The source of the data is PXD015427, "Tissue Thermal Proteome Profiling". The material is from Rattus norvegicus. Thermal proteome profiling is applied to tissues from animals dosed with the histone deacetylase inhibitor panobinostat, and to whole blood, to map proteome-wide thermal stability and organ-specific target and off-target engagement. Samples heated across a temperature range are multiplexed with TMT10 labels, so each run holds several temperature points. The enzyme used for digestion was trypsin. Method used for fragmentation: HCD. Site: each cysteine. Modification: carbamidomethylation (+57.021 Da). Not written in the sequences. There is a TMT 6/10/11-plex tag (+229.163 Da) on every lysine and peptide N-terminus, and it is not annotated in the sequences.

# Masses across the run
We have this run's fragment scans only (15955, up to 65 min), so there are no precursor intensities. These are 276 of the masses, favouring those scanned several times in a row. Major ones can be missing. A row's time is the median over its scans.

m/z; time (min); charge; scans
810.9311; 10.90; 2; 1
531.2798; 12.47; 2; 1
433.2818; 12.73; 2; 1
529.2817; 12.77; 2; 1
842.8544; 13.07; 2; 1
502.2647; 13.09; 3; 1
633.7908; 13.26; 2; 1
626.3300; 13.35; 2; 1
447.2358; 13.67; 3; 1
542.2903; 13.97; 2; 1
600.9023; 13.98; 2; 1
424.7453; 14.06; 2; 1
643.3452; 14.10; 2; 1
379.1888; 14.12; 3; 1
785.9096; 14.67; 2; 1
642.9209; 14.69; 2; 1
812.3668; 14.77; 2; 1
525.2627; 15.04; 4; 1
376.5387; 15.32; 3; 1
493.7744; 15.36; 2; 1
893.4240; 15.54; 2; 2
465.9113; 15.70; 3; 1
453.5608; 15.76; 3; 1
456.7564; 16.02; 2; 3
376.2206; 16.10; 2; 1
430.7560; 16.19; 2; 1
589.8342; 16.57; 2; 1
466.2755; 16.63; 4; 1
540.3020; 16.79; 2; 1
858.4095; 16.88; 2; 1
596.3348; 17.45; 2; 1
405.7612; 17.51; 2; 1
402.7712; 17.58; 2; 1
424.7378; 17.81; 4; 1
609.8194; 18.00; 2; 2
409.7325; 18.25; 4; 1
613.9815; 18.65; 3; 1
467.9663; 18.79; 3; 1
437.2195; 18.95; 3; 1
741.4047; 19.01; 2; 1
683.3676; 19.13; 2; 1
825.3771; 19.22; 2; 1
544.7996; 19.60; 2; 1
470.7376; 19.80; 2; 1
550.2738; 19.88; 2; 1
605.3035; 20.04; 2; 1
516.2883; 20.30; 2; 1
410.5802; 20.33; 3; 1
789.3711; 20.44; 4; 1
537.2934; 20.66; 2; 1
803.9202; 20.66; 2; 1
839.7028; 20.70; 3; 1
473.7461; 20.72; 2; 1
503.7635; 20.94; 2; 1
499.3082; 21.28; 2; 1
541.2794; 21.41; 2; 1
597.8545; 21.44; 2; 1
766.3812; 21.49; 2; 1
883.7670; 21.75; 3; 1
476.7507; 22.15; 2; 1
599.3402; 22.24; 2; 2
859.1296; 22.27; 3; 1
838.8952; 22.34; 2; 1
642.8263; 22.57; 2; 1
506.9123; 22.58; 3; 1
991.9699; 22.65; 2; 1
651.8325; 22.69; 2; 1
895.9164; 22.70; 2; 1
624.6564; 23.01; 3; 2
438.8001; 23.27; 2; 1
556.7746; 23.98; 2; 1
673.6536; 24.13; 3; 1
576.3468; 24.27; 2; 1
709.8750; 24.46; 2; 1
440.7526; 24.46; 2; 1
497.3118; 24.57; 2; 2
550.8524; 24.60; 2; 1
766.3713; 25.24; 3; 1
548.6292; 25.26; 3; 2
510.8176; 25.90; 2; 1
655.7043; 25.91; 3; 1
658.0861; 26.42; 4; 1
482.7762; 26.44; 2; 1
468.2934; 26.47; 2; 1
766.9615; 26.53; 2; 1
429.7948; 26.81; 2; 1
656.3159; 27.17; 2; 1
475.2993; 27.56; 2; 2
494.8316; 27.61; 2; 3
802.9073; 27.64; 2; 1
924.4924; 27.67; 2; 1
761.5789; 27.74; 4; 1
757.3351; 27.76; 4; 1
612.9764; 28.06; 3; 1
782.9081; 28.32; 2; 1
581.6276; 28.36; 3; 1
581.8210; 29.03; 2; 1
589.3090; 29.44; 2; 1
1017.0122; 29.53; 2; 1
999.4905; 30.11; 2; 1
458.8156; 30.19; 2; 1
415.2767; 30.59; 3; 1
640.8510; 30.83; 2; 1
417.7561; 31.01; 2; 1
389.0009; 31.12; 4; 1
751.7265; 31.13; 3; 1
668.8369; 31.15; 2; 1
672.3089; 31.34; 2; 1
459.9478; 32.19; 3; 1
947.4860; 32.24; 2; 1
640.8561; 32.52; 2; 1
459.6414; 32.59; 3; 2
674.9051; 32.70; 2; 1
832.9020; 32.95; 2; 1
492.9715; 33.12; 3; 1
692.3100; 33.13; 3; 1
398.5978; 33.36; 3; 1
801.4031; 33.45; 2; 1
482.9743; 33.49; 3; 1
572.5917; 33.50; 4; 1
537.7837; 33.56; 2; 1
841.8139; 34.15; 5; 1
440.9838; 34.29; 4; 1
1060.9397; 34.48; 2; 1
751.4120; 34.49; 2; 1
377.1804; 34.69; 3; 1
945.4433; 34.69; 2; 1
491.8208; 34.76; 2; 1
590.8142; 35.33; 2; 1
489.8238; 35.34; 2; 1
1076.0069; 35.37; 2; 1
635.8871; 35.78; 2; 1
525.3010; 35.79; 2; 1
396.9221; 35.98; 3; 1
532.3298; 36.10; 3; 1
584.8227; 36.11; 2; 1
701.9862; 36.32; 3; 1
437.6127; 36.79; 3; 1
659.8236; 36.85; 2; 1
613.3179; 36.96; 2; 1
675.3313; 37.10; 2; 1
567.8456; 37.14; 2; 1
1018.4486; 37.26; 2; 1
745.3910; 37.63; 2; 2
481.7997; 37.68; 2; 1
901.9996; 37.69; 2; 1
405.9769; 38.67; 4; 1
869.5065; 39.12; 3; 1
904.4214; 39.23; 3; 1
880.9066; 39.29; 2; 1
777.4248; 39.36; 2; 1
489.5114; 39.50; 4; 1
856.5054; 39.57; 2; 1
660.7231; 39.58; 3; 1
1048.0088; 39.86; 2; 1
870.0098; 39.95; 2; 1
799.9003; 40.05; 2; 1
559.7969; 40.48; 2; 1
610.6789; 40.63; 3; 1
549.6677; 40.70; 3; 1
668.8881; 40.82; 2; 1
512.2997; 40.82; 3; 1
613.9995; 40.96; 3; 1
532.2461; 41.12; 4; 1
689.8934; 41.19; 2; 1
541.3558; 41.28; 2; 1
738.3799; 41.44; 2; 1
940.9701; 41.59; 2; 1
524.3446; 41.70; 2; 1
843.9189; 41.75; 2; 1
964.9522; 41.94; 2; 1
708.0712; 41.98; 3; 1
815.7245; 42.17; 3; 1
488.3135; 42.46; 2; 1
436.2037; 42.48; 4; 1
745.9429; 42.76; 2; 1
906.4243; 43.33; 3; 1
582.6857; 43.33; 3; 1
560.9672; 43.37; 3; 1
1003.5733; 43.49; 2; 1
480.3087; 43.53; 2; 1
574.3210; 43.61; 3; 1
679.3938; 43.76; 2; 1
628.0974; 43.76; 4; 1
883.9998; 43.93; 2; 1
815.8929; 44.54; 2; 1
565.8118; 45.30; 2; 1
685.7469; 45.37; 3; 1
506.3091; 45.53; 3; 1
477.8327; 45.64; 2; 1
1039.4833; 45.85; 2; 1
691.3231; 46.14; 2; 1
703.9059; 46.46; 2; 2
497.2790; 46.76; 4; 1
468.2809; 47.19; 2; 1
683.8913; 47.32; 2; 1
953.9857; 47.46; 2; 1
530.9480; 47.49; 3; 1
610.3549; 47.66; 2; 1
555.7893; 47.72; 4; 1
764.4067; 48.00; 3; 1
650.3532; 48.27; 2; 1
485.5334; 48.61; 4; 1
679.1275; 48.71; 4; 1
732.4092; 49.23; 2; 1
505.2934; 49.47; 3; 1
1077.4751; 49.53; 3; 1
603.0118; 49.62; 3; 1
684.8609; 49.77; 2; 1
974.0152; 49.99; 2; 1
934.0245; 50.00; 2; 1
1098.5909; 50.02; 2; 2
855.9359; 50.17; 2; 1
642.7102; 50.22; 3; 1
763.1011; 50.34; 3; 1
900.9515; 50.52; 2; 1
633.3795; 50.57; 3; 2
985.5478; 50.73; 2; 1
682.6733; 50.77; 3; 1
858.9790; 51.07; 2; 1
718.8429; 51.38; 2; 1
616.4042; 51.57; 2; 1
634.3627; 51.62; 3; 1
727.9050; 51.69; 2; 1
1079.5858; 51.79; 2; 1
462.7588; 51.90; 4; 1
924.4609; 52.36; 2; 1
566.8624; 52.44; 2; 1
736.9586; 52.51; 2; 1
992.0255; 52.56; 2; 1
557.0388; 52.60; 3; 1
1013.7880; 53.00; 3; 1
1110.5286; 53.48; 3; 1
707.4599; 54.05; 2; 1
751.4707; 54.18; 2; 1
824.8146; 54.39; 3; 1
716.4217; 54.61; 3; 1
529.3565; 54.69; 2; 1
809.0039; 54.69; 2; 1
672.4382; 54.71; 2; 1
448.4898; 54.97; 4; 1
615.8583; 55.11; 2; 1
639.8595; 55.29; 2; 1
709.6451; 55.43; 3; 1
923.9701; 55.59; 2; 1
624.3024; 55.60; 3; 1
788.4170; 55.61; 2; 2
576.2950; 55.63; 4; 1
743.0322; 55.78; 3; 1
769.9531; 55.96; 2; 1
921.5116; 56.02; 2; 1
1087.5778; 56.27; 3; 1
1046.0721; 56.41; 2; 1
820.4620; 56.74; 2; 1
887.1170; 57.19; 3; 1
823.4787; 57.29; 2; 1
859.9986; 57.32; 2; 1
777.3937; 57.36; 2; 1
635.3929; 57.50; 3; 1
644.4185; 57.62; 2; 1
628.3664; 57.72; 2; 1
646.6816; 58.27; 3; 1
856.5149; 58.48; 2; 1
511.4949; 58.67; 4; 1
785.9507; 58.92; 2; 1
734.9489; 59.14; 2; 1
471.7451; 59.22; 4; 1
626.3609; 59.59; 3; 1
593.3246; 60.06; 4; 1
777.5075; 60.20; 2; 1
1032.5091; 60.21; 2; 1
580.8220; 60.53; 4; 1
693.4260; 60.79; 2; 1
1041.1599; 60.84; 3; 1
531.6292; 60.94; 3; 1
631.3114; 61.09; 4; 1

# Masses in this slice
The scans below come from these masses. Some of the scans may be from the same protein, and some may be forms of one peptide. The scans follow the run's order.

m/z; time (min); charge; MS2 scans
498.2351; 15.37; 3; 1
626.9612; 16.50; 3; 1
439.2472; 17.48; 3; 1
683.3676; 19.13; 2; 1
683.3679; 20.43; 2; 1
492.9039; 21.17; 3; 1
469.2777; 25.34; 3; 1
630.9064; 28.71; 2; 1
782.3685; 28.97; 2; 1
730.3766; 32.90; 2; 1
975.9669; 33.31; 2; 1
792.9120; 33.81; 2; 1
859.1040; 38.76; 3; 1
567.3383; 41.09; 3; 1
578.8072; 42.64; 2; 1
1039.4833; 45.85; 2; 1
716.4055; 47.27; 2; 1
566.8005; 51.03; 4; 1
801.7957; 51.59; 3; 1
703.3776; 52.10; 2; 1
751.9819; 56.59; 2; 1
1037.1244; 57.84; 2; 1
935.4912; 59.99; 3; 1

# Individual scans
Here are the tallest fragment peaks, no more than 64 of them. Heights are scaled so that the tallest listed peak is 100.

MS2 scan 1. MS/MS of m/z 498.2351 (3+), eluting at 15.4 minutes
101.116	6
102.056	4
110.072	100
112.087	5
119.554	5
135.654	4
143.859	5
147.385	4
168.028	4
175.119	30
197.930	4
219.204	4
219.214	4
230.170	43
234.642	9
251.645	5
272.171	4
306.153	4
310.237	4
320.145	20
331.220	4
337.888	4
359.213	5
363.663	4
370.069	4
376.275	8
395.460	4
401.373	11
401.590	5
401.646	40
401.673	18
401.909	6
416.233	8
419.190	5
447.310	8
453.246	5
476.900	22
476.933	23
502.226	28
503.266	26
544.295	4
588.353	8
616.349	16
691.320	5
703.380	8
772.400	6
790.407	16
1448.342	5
Explained peaks: imm. E 102.056; imm. H 110.072; imm. R-NH3 112.087; y1+ 175.119; whole tag 230.170; a1+ 331.220; b1+ 359.213; b2+ 416.233; y3+ 419.190; prec-CH4SO+++ 476.900; y4-CH4SO+ 502.226; b3+ 503.266; a4+ 588.353; b4+ 616.349; b5+ 703.380; b6-H2O+ 772.400; b6+ 790.407
Candidate: EGSISSHM(+15.99)EDR (prob. 0.99)
Source protein: Interferon-induced protein with tetratricopeptide repeats 3 (Ifit3, A0ABK0M1M6)

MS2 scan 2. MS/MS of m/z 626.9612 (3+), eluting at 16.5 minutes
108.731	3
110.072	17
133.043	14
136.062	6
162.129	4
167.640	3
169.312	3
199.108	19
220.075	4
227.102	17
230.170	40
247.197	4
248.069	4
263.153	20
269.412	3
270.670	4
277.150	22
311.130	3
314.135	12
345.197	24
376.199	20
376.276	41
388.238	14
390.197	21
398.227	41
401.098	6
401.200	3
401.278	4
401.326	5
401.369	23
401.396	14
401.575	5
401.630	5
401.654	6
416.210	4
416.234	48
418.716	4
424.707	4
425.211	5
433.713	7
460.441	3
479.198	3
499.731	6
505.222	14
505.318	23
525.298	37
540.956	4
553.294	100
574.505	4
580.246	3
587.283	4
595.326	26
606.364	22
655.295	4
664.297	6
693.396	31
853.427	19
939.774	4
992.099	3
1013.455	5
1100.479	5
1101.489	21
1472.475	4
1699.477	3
Explained peaks: imm. H 110.072; imm. C(cam) 133.043; internal PE-CO 199.108; internal SC-CO 220.075; internal PE 227.102; whole tag 230.170; internal SC 248.069; b3++ 277.150; internal PES 314.135; b1+ 345.197; y1+ 376.276; a2+ 388.238; b5++ 390.197; b2-H2O+ 398.227; b2+ 416.234; b6-H2O++ 424.707; b6++ 433.713; y2+ 505.318; a3+ 525.298; b3+ 553.294; y3+ 606.364; y4+ 693.396; y5+ 853.427; y6+ 1013.455
Candidate: DAHPESCCSTEK (prob. 0.99)
Source protein: Gametogenetin-binding protein 2 (Ggnbp2, Q6GVH5)

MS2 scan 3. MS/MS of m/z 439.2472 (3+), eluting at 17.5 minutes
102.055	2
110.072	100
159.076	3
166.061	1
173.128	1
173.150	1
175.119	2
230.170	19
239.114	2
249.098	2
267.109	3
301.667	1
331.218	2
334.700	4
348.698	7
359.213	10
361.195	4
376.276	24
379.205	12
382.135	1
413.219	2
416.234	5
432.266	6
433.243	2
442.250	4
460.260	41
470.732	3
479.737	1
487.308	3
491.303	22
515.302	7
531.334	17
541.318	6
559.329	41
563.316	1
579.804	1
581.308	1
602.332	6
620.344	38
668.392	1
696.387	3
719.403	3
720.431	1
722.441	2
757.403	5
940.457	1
Explained peaks: imm. E 102.055; imm. H 110.072; whole tag 230.170; internal HE-CO 239.114; internal HE-H2O 249.098; internal HE 267.109; a1+ 331.218; b4++ 348.698; b1+ 359.213; y1+ 376.276; y4++ 379.205; internal HED 382.135; b5++ 413.219; a2+ 432.266; prec-H2O+++ 433.243; b2-H2O+ 442.250; b2+ 460.260; b6++ 470.732; y2+ 491.303; a3+ 531.334; b3-H2O+ 541.318; b3+ 559.329; y3-H2O+ 602.332; y3+ 620.344; a4+ 668.392; b4+ 696.387; y4+ 757.403; b6+ 940.457
Candidate: ETVHEDK (prob. 0.99)
Source protein: MIA SH3 domain ER export factor 3 (Mia3, A0ABK0LMS4)

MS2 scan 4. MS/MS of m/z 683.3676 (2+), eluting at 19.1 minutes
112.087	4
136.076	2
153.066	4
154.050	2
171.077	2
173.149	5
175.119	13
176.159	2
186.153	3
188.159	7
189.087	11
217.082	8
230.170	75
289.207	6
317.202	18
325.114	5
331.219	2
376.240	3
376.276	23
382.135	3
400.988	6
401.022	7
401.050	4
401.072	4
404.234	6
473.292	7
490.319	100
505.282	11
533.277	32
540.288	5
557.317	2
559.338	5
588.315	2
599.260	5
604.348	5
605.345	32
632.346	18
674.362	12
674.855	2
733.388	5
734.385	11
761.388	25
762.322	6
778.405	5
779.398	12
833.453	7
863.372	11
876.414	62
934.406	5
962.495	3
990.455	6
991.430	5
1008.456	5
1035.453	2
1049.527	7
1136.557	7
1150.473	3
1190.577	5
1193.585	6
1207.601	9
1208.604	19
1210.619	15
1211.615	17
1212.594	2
Explained peaks: internal SE-CO 189.087; internal SE 217.082; whole tag 230.170; a1+ 289.207; b1+ 317.202; a2+ 376.240; y1+ 376.276; b2+ 404.234; y2-NH3+ 473.292; y2+ 490.319; a3+ 505.282; b3+ 533.277; y3-NH3+ 588.315; a4+ 604.348; y3+ 605.345; b4+ 632.346; prec-H2O++ 674.362; prec-NH3++ 674.855; a5+ 733.388; y4+ 734.385; b5+ 761.388; y5+ 833.453; b6+ 876.414; y6+ 962.495; b7+ 990.455; y7+ 1049.527
Candidate: SSEVEN(+0.98)NK (prob. 0.99)
Source protein: MIA SH3 domain ER export factor 3 (Mia3, A0ABK0LMS4)

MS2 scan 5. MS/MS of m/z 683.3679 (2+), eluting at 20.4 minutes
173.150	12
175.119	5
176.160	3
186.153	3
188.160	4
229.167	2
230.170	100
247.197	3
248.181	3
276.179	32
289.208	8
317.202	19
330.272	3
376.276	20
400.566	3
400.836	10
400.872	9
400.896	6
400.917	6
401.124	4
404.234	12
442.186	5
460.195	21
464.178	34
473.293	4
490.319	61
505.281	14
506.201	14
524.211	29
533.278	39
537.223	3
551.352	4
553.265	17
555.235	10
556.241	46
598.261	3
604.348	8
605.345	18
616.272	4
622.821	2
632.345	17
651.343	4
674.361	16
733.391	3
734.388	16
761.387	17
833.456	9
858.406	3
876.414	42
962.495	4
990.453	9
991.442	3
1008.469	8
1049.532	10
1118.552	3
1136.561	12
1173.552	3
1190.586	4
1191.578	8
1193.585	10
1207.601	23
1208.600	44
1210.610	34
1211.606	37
The same precursor as scan 4. Shared peaks include scan 4's b7+, y1+, y2+, y3+, y4+, y5+, y6+ and y7+.
Explained peaks: whole tag 230.170; a1+ 289.208; b1+ 317.202; y1+ 376.276; b2+ 404.234; y2-NH3+ 473.293; y2+ 490.319; a3+ 505.281; b3+ 533.278; a4+ 604.348; y3+ 605.345; b4+ 632.345; prec-H2O++ 674.361; a5+ 733.391; y4+ 734.388; b5+ 761.387; y5+ 833.456; b6-H2O+ 858.406; b6+ 876.414; y6+ 962.495; b7+ 990.453; y7+ 1049.532
Candidate: SSEVEN(+0.98)NK (prob. 0.99)
Source protein: MIA SH3 domain ER export factor 3 (Mia3, A0ABK0LMS4)

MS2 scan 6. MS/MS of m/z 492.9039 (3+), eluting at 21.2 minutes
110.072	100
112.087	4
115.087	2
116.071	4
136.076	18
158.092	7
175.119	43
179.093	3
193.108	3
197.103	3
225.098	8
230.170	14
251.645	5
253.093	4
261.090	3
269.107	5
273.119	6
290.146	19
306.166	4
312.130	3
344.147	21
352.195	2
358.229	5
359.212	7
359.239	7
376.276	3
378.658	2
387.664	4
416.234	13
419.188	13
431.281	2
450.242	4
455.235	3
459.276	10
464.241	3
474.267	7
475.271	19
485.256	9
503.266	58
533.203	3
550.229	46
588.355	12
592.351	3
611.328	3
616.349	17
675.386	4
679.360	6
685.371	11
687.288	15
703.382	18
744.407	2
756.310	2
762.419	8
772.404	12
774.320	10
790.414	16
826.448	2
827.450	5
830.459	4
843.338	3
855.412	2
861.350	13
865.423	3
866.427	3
Relative to scan 1, this peptide measures about 15.99 Da lighter. Shared peaks include scan 1's b1+, b2+, b3+, b4+, b5+, b6+, y1+ and y3+.
Explained peaks: imm. H 110.072; imm. R-NH3 112.087; y1-NH3+ 158.092; y1+ 175.119; internal SH-CO 197.103; internal SH 225.098; whole tag 230.170; internal ME 261.090; internal HM 269.107; y2-NH3+ 273.119; y2+ 290.146; internal SSH 312.130; y5++ 344.147; b1+ 359.212; y6-H2O++ 378.658; y6++ 387.664; b2+ 416.234; y3+ 419.188; b7-H2O++ 455.235; b7++ 464.241; a3+ 475.271; b3-H2O+ 485.256; b3+ 503.266; y4-NH3+ 533.203; y4+ 550.229; a4+ 588.355; b4+ 616.349; a5+ 675.386; b5-H2O+ 685.371; y5+ 687.288; b5+ 703.382; y6-H2O+ 756.310; a6+ 762.419; b6-H2O+ 772.404; y6+ 774.320; b6+ 790.414; y7-H2O+ 843.338; y7+ 861.350
Candidate: EGSISSHMEDR (prob. 0.99)
Source protein: Interferon-induced protein with tetratricopeptide repeats 3 (Ifit3, A0ABK0M1M6)

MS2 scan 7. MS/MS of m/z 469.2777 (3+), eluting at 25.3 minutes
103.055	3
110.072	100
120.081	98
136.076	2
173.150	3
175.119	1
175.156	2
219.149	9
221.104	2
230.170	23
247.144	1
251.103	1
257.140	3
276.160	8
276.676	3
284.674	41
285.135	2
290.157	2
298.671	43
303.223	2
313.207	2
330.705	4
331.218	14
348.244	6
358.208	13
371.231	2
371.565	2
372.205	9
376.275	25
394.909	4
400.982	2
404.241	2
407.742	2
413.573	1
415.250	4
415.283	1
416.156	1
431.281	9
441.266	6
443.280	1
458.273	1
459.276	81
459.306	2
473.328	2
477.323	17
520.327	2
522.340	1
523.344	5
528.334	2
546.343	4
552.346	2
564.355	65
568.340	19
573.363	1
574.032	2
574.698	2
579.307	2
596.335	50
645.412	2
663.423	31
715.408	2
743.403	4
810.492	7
Explained peaks: imm. H 110.072; imm. F 120.081; internal FV-CO 219.149; whole tag 230.170; internal FV 247.144; internal HF-CO 257.140; internal HF 285.135; b3-NH3++ 290.157; b3++ 298.671; a1+ 303.223; b1+ 331.218; b4++ 372.205; y1+ 376.275; a2+ 431.281; b2-H2O+ 441.266; b2+ 459.276; y2+ 477.323; y3-H2O+ 546.343; y3+ 564.355; a3+ 568.340; b3-NH3+ 579.307; b3+ 596.335; y4-H2O+ 645.412; y4+ 663.423; a4+ 715.408; b4+ 743.403; y5+ 810.492
Candidate: TQHFVSTK (prob. 0.99)
Source protein: Tissue alpha-L-fucosidase (Fuca1, P17164)

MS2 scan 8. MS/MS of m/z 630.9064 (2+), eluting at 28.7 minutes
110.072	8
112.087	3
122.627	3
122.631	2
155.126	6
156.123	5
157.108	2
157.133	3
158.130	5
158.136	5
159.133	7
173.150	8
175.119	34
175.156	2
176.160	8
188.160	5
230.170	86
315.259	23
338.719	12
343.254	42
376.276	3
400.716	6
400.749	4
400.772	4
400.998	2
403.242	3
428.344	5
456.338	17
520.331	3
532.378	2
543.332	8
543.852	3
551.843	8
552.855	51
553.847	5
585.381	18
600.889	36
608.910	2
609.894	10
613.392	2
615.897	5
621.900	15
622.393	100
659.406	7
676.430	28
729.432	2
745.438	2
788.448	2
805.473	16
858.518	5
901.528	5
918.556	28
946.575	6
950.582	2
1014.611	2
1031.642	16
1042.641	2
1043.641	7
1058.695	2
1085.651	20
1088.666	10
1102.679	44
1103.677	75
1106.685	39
Explained peaks: imm. R-NH3 112.087; y1-H2O+ 157.108; y1+ 175.119; whole tag 230.170; a1+ 315.259; y4++ 338.719; b1+ 343.254; y5++ 403.242; a2+ 428.344; b2+ 456.338; y2+ 532.378; b6++ 543.852; b3+ 585.381; prec-H2O++ 621.900; prec-NH3++ 622.393; y4-NH3+ 659.406; y4+ 676.430; b5+ 729.432; y5-NH3+ 788.448; y5+ 805.473; y6-NH3+ 901.528; y6+ 918.556
Candidate: LIEGSKR (prob. 0.85)
Source protein: Serine/arginine-rich splicing factor 5 (Srsf5, Q09167)

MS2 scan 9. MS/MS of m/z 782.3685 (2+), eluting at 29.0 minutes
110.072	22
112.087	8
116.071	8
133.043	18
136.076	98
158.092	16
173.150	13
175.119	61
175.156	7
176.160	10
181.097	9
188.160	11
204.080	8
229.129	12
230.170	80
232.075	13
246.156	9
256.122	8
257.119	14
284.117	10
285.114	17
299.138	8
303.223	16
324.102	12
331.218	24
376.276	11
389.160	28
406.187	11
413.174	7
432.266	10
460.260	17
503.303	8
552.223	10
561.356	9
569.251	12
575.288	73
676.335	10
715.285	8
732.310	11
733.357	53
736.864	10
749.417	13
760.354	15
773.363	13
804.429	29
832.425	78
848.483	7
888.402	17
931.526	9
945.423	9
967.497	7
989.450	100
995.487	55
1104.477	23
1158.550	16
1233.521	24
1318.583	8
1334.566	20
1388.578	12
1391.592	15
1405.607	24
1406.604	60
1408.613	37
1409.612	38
Explained peaks: imm. R-NH3 112.087; imm. C(cam) 133.043; imm. Y 136.076; y1-NH3+ 158.092; y1+ 175.119; internal CA-CO 204.080; y2-NH3+ 229.129; whole tag 230.170; internal CA 232.075; y2+ 246.156; a1+ 303.223; internal YC 324.102; b1+ 331.218; y3-NH3+ 389.160; y3+ 406.187; a2+ 432.266; b2+ 460.260; y4-NH3+ 552.223; y4+ 569.251; b3+ 575.288; b4+ 676.335; y5-NH3+ 715.285; y5+ 732.310; b5+ 733.357; prec-H2O++ 773.363; a6+ 804.429; b6+ 832.425; y7+ 888.402; a7+ 967.497; y8+ 989.450; b7+ 995.487; y9+ 1104.477; b8+ 1158.550; y10+ 1233.521; b9+ 1318.583
Candidate: TEDTGVYYCAR (prob. 0.99)
Source protein: Ig-like domain-containing protein (A0ABK0LDU0)

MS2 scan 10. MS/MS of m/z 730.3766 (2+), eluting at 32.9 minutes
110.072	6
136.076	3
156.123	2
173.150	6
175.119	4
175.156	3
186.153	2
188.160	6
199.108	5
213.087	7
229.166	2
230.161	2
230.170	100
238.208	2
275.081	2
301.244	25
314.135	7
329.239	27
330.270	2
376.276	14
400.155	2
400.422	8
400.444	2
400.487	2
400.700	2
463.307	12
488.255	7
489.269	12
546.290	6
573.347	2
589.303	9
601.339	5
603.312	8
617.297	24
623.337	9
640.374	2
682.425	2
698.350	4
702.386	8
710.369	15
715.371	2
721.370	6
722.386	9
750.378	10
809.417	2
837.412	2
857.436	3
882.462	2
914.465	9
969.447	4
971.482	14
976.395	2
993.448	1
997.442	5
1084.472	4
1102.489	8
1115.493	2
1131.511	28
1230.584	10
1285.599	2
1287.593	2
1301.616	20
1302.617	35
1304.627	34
Explained peaks: whole tag 230.170; internal CGG 275.081; a1+ 301.244; b1+ 329.239; y1+ 376.276; y2+ 463.307; b2+ 489.269; b3+ 546.290; b4+ 603.312; y3+ 623.337; y4+ 710.369; prec-H2O++ 721.370; a5+ 722.386; b5+ 750.378; a6+ 809.417; b6+ 837.412; y5+ 857.436; y6+ 914.465; a7+ 969.447; y7+ 971.482; b7+ 997.442; b8+ 1084.472; y8+ 1131.511
Candidate: VCGGFSCSK (prob. 0.99)
Source protein: Tetraspanin-13 (Tspan13, Q5FVL6)

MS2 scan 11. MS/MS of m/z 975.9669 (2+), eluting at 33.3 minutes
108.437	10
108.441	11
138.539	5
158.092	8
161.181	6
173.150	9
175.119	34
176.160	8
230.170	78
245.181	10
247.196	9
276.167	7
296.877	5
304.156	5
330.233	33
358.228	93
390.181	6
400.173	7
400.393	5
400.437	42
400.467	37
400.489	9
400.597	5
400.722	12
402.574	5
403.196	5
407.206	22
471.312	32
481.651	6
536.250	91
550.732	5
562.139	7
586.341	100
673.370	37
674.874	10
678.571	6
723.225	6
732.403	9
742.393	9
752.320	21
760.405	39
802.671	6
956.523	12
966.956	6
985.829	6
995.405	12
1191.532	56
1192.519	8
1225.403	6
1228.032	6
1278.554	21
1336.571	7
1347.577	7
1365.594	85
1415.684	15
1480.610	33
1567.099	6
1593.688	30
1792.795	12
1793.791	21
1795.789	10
Explained peaks: y1-NH3+ 158.092; y1+ 175.119; whole tag 230.170; y2+ 276.167; a1+ 330.233; b1+ 358.228; y3-NH3+ 390.181; y3+ 407.206; b2+ 471.312; y4+ 536.250; b3+ 586.341; b4+ 673.370; a5+ 732.403; b5-H2O+ 742.393; y6+ 752.320; b5+ 760.405; b7+ 956.523; prec-H2O++ 966.956; y9+ 995.405; y11+ 1191.532; y12+ 1278.554; y13-H2O+ 1347.577; y13+ 1365.594; b12+ 1415.684; y14+ 1480.610; y15+ 1593.688
Candidate: QIDSSPVGGETDEMTR (prob. 0.99)
Source protein: Protein transport protein sec16 (Sec16a, A0A8I5ZTA3)

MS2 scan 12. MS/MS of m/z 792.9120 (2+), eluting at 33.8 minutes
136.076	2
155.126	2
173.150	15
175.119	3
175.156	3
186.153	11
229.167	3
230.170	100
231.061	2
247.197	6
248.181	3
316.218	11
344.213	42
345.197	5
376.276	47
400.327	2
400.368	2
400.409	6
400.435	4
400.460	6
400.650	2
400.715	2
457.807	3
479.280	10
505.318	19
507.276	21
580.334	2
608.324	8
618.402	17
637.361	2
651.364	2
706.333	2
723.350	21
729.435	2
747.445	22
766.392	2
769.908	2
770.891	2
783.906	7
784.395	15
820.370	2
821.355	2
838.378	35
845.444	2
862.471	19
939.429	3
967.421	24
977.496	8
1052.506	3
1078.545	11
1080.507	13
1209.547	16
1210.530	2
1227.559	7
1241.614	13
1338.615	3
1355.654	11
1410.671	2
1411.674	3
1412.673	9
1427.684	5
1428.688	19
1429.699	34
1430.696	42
Explained peaks: imm. Y 136.076; whole tag 230.170; a2+ 316.218; b2+ 344.213; y1+ 376.276; a3+ 479.280; y2+ 505.318; b3+ 507.276; prec-H2O++ 783.906; prec-NH3++ 784.395; a8+ 1052.506; y7+ 1078.545; b8+ 1080.507; b9+ 1209.547; y8+ 1241.614
Candidate: GGYDLESEEK (prob. 0.85)
Source protein: Proheparin-binding EGF-like growth factor (Hbegf, Q06175)

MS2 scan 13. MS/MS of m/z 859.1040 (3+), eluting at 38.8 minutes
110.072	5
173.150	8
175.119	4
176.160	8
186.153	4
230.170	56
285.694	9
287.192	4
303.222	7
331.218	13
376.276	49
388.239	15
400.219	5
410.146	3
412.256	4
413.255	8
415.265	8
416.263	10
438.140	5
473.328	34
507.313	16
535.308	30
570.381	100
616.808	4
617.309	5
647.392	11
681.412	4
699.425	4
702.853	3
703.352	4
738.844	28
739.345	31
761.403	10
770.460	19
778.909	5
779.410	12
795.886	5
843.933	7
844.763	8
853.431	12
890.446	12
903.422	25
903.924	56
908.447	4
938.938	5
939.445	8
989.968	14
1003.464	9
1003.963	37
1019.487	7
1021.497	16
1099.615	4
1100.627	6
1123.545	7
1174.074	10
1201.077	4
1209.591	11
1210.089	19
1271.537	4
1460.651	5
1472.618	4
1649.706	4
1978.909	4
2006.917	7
Explained peaks: whole tag 230.170; y3++ 285.694; a1+ 303.222; b1+ 331.218; y1+ 376.276; b2+ 388.239; y2+ 473.328; a3+ 507.313; b3+ 535.308; y3+ 570.381; b9++ 616.808; b9++ iso1 617.309; y4-H2O+ 681.412; y4+ 699.425; b11++ 738.844; b11++ iso1 739.345; b5+ 761.403; y5+ 770.460; y12++ 778.909; prec-NH3+++ 853.431; b6+ 890.446; b14++ 903.422; b15++ 938.938; b15++ iso1 939.445; b16++ 1003.464; b7+ 1019.487; y8+ 1099.615; y8+ iso1 1100.627
Candidate: TGFPEEEGREDLTDAEPPK (prob. 0.99)
Source protein: MIA SH3 domain ER export factor 3 (Mia3, A0ABK0LMS4)

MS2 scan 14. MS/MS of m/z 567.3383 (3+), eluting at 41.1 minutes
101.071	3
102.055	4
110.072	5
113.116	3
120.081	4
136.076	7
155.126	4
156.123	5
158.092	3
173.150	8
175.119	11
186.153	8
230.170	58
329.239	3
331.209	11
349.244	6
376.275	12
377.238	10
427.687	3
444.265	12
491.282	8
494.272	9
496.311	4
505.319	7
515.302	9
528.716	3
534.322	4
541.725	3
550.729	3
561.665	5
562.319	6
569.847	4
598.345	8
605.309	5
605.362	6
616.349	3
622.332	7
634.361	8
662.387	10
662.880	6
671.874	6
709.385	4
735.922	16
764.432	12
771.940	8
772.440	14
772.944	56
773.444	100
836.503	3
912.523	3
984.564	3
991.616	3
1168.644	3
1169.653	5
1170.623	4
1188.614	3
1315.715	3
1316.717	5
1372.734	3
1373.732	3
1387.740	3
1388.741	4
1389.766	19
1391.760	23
Explained peaks: imm. E 102.055; imm. F 120.081; whole tag 230.170; a1+ 349.244; y1+ 376.275; b1+ 377.238; b2+ 491.282; y4++ 496.311; y2+ 505.319; a3+ 534.322; prec-NH3+++ 561.665; b3+ 562.319; y5++ 569.847; b6++ 598.345; y6++ 605.362; y3-H2O+ 616.349; y3+ 634.361; y7++ 662.387; b4+ 709.385; y4+ 991.616
Candidate: FNAFKEEK (prob. 0.99)
Source protein: Interferon activated gene 204 (Mnda, Q5U2R8)

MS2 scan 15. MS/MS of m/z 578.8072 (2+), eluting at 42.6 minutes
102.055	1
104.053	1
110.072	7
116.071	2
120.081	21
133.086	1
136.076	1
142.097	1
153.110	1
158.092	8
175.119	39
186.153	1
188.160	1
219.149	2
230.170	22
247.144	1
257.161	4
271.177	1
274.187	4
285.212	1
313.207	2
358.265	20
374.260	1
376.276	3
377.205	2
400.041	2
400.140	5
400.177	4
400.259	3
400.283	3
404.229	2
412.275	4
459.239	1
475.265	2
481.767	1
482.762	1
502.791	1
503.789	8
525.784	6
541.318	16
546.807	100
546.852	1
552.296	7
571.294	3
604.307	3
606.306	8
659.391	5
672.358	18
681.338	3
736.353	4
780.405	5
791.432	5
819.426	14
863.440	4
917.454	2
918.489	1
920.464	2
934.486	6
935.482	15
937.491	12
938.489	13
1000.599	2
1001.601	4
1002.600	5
Explained peaks: imm. E 102.055; imm. M 104.053; imm. F 120.081; y1-NH3+ 158.092; y1+ 175.119; whole tag 230.170; y2-NH3+ 257.161; y2+ 274.187; b1+ 377.205; y3-NH3+ 404.229; b2-CH4SO+ 412.275; b3-CH4SO+ 541.318; prec-CH4SO++ 546.807; y4+ 552.296; b4-CH4SO+ 672.358; y5+ 681.338; b4+ 736.353; y6+ 780.405; b5-CH4SO+ 819.426; b6-CH4SO+ 918.489
Candidate: M(+15.99)VEMFVR (prob. 0.99)
Source protein: BRISC and BRCA1-A complex member 1 (Babam1, Q5XIJ6)

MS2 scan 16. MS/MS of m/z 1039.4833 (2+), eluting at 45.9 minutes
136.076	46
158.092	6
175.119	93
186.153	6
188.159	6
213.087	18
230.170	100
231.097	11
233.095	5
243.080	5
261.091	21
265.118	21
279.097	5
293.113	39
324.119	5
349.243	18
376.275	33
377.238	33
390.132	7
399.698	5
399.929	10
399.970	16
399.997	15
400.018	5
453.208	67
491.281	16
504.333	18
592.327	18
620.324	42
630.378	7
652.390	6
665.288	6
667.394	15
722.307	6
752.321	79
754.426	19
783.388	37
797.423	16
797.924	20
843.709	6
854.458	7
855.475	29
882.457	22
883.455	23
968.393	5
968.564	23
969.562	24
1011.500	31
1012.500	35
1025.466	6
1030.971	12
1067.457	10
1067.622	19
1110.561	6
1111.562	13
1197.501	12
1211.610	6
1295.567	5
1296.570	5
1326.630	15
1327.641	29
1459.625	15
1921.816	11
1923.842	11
Explained peaks: imm. Y 136.076; y1-NH3+ 158.092; y1+ 175.119; internal PD 213.087; whole tag 230.170; internal EY-CO 265.118; internal DY 279.097; internal EY 293.113; a1+ 349.243; b1+ 377.238; y3+ 453.208; b2+ 491.281; a3+ 592.327; b3+ 620.324; y5+ 665.288; y6+ 752.321; b4+ 783.388; a5+ 854.458; b5+ 882.457; b5+ iso1 883.455; y8+ 968.393; b6+ 1011.500; b6+ iso1 1012.500; prec-NH3++ 1030.971; y9+ 1067.457; b7+ 1110.561; b8+ 1211.610; y11+ 1295.567; y11+ iso1 1296.570; b9+ 1326.630
Candidate: FNEYVEVTDSPDYDR (prob. 0.99)
Source protein: Phosphatase and actin regulator (Phactr2, A0A8I5ZSY0)

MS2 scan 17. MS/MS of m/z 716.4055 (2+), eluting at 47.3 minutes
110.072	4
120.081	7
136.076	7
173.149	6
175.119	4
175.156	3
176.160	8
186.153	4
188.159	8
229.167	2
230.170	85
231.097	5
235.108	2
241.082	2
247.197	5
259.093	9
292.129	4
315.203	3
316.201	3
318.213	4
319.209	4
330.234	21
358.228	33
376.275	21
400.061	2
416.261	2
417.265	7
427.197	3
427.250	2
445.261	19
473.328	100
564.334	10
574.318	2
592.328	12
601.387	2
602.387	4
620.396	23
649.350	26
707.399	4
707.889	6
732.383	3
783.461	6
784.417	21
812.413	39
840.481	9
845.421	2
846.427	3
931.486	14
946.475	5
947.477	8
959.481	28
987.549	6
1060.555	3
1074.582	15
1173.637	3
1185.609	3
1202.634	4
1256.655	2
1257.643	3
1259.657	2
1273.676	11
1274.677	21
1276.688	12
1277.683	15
Explained peaks: imm. F 120.081; imm. Y 136.076; whole tag 230.170; internal SF 235.108; internal SFG 292.129; a1+ 330.234; b1+ 358.228; y1+ 376.275; a2+ 417.265; b2-H2O+ 427.250; b2+ 445.261; y2+ 473.328; a3+ 564.334; b3-H2O+ 574.318; b3+ 592.328; y3-H2O+ 602.387; y3+ 620.396; b4+ 649.350; prec-H2O++ 707.399; prec-NH3++ 707.889; y4+ 783.461; a5+ 784.417; b5+ 812.413; y5+ 840.481; a6+ 931.486; b6+ 959.481; y6+ 987.549; y7+ 1074.582
Candidate: QSFGYFPK (prob. 0.99)
Source protein: MIA SH3 domain ER export factor 3 (Mia3, A0ABK0LMS4)

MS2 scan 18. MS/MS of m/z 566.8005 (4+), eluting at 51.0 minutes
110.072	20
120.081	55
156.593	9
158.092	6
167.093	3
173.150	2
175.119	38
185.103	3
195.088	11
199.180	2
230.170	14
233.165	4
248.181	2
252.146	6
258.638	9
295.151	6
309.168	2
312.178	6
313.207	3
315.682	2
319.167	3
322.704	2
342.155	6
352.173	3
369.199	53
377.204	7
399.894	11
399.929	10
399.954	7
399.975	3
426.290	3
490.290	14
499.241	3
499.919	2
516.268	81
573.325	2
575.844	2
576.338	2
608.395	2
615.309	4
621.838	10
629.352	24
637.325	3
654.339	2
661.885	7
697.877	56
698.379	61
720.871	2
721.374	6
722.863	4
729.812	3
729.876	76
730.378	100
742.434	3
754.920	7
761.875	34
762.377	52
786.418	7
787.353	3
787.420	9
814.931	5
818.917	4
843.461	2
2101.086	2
Explained peaks: imm. H 110.072; imm. F 120.081; y2++ 156.593; y1-NH3+ 158.092; internal GH-CO 167.093; y1+ 175.119; y3++ 185.103; internal GH 195.088; whole tag 230.170; y4++ 258.638; y2-NH3+ 295.151; y2+ 312.178; internal FGH 342.155; y3-NH3+ 352.173; y3+ 369.199; b1+ 377.204; b2-CH4SO+ 426.290; b2+ 490.290; y4-NH3+ 499.241; y4+ 516.268; b3-CH4SO+ 573.325; y5+ 629.352; b3+ 637.325; y6+ 742.434; b11++ 761.875; b11++ iso1 762.377
Candidate: M(+15.99)LM(+15.99)VGDRLETDILFGHR (prob. 0.99)
Source protein: Chronophin (Pdxp, Q8VD52)

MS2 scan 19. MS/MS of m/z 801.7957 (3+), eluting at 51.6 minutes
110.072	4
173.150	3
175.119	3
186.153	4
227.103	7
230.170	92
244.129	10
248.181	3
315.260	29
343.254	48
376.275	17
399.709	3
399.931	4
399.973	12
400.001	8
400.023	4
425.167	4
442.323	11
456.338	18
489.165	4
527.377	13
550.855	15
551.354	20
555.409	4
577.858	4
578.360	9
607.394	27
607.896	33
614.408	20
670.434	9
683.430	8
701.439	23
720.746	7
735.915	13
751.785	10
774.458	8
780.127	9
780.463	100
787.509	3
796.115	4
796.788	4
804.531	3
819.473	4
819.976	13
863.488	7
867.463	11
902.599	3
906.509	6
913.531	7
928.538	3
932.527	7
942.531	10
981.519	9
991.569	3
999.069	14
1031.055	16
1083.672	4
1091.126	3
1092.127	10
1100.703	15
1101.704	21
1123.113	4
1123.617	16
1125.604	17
Explained peaks: whole tag 230.170; a1+ 315.260; b1+ 343.254; y1+ 376.275; b2+ 456.338; internal PEM(+15.99)D 489.165; b3+ 527.377; y8++ 550.855; y8++ iso1 551.354; y9++ 607.394; y9++ iso1 607.896; b4+ 614.408; b5-H2O+ 683.430; b5+ 701.439; prec-CH4SO+++ 780.127; prec-CH4SO+++ iso1 780.463; y6+ 902.599; y8-NH3+ 1083.672; y8+ 1100.703; y8+ iso1 1101.704; b9-CH4SO+ 1125.604
Candidate: IIASSPEM(+15.99)DLPTVSALRK isolated at M+1 (prob. 0.85); IIASSP(+15.99)EMDLPTVSALRK isolated at M+1 (prob. 0.10)
The site of the modification is ambiguous.
Source protein: Pyrroline-5-carboxylate reductase 2 (Pycr2, Q6AY23)

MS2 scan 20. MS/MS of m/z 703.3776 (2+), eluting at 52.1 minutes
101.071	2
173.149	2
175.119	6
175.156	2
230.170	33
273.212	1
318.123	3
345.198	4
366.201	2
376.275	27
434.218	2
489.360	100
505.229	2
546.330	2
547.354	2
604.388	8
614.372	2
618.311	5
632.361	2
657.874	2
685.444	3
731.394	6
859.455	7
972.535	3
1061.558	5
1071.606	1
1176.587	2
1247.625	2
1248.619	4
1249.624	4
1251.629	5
Explained peaks: imm. Q 101.071; y1+ 175.119; whole tag 230.170; y2-NH3+ 318.123; b1+ 345.198; y3+ 434.218; b2+ 505.229; b3+ 618.311; b4+ 731.394; b5+ 859.455; b6+ 972.535; y8+ 1061.558; b7+ 1071.606
Candidate: DCLLQIVCR (prob. 0.99)
Source protein: Pleckstrin homology domain containing B2 (Plekhb2, A0A8I6AN59)

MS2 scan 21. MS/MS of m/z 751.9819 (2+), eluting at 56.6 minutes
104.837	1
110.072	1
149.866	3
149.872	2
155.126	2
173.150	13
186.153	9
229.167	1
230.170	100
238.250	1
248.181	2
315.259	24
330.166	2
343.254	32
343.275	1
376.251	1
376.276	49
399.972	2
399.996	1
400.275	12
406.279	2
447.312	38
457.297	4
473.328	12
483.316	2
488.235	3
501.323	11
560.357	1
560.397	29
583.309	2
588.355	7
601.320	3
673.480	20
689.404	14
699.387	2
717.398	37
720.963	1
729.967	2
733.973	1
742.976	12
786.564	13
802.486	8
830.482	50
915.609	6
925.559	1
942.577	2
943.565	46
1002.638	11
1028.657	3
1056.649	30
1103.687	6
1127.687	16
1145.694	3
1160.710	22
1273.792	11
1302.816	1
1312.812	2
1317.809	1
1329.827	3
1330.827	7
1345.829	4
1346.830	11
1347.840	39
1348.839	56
Explained peaks: whole tag 230.170; a1+ 315.259; internal SEL 330.166; b1+ 343.254; y1+ 376.276; b2+ 400.275; y2+ 447.312; a3+ 473.328; b3-H2O+ 483.316; b3+ 501.323; a4+ 560.357; y3+ 560.397; b4+ 588.355; y4+ 673.480; a5+ 689.404; b5-H2O+ 699.387; b5+ 717.398; prec-H2O++ 742.976; y5+ 786.564; a6+ 802.486; b6+ 830.482; y6+ 915.609; b7-H2O+ 925.559; b7+ 943.565; y7+ 1002.638; a8+ 1028.657; b8+ 1056.649; y8+ 1103.687; b9+ 1127.687; y9+ 1160.710
Candidate: LGTSELLLAK (prob. 0.99)
Source protein: Arf-GAP with SH3 domain, ANK repeat and PH domain-containing protein 1 (Asap1, Q1AAU6)

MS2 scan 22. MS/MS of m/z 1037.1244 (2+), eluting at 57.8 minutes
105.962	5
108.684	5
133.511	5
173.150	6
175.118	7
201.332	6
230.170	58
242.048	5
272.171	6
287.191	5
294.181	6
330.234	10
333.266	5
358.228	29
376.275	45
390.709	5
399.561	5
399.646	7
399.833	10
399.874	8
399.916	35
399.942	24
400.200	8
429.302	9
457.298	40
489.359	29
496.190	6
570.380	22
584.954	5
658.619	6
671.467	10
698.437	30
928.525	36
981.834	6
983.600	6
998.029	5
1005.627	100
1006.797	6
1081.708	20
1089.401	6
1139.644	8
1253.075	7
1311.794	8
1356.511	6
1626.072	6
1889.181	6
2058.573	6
Explained peaks: whole tag 230.170; b1+ 287.191; a2+ 330.234; b2+ 358.228; y1+ 376.275; a3+ 429.302; b3+ 457.298; y2+ 489.359; b4+ 570.380; y4-CH4SO+ 671.467; b5+ 698.437; b7+ 928.525
Candidate: GAVLQTEPLTVM(+15.99)VLK (prob. 0.99)
Source protein: Interferon activated gene 204 (Mnda, Q5U2R8)

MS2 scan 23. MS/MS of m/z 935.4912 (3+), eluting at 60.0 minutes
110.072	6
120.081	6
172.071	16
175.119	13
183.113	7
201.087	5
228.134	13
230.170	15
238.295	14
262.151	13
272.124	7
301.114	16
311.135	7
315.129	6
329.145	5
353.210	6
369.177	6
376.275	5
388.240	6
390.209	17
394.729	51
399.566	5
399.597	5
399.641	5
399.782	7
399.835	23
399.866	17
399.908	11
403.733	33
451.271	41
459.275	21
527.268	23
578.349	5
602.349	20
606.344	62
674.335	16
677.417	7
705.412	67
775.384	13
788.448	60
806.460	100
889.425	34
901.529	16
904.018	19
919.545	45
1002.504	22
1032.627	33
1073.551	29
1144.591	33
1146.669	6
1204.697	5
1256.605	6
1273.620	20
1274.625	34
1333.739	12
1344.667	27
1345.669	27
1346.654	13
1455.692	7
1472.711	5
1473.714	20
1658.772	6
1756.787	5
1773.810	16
Explained peaks: imm. H 110.072; imm. F 120.081; internal NG 172.071; y1+ 175.119; internal AE 201.087; internal LN 228.134; whole tag 230.170; y2+ 262.151; internal AEA 272.124; internal NGE 301.114; internal EQA-H2O 311.135; internal GEQ 315.129; internal EQA 329.145; b2+ 388.240; y3+ 390.209; b3+ 459.275; y4+ 527.268; a4+ 578.349; b4+ 606.344; y5+ 674.335; a5+ 677.417; b5+ 705.412; y6+ 775.384; b6-H2O+ 788.448; b6+ 806.460; y7+ 889.425; b7-H2O+ 901.529; b7+ 919.545; y8+ 1002.504; b8+ 1032.627; y9+ 1073.551; y10+ 1144.591; b9+ 1146.669; y11-NH3+ 1256.605; y11+ 1273.620; y12+ 1344.667; y12+ iso1 1345.669; y13-NH3+ 1455.692; y13+ 1472.711; y15+ 1658.772
Candidate: GTAFVTLLNGEQAEAAINTFHQSR (prob. 0.99)
Source protein: Ribonucleoprotein PTB-binding 1 (Raver1, Q5XI28)

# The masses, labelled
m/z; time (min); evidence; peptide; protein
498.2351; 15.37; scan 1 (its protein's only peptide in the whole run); EGSISSHM(+15.99)EDR; Ifit3 (rests on one peptide)
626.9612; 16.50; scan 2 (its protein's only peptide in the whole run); DAHPESCCSTEK; Ggnbp2 (rests on one peptide)
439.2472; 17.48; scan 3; ETVHEDK; Mia3
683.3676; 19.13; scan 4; SSEVEN(+0.98)NK; Mia3
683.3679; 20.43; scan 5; SSEVEN(+0.98)NK; Mia3
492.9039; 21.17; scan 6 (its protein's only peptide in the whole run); EGSISSHMEDR; Ifit3 (rests on one peptide)
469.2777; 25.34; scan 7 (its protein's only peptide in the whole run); TQHFVSTK; Fuca1 (rests on one peptide)
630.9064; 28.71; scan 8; LIEGSKR; Srsf5
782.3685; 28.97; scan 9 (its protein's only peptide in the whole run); TEDTGVYYCAR; Ig-like domain-containing protein (A0ABK0LDU0) (rests on one peptide)
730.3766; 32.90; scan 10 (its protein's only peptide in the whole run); VCGGFSCSK; Tspan13 (rests on one peptide)
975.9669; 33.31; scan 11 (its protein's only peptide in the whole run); QIDSSPVGGETDEMTR; Sec16a (rests on one peptide)
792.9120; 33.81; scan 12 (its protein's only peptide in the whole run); GGYDLESEEK; Hbegf (rests on one peptide)
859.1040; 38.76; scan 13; TGFPEEEGREDLTDAEPPK; Mia3
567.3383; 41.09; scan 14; FNAFKEEK; Mnda
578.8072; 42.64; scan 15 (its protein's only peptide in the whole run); M(+15.99)VEMFVR; Babam1 (rests on one peptide)
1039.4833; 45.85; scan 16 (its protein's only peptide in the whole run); FNEYVEVTDSPDYDR; Phactr2 (rests on one peptide)
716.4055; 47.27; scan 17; QSFGYFPK; Mia3
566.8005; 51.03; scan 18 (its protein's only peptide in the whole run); M(+15.99)LM(+15.99)VGDRLETDILFGHR; Pdxp (rests on one peptide)
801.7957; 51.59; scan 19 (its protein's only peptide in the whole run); IIASSPEM(+15.99)DLPTVSALRK isolated at M+1 (site uncertain); Pycr2 (rests on one peptide)
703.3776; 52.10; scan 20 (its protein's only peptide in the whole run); DCLLQIVCR; Plekhb2 (rests on one peptide)
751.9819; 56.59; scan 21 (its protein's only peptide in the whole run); LGTSELLLAK; Asap1 (rests on one peptide)
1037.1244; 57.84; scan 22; GAVLQTEPLTVM(+15.99)VLK; Mnda
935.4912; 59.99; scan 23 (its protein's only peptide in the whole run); GTAFVTLLNGEQAEAAINTFHQSR; Raver1 (rests on one peptide)

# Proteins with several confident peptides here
- Scans 3, 4, 5, 13 and 17: 4 peptides of MIA SH3 domain ER export factor 3 (Mia3, A0ABK0LMS4). These scans cover residues 92-99, 527-533, 553-560 and 656-674 of its 1968 residues.
- Scans 14 and 22: 2 peptides of Interferon activated gene 204 (Mnda, Q5U2R8). These scans cover residues 211-225 and 431-438 of its 438 residues.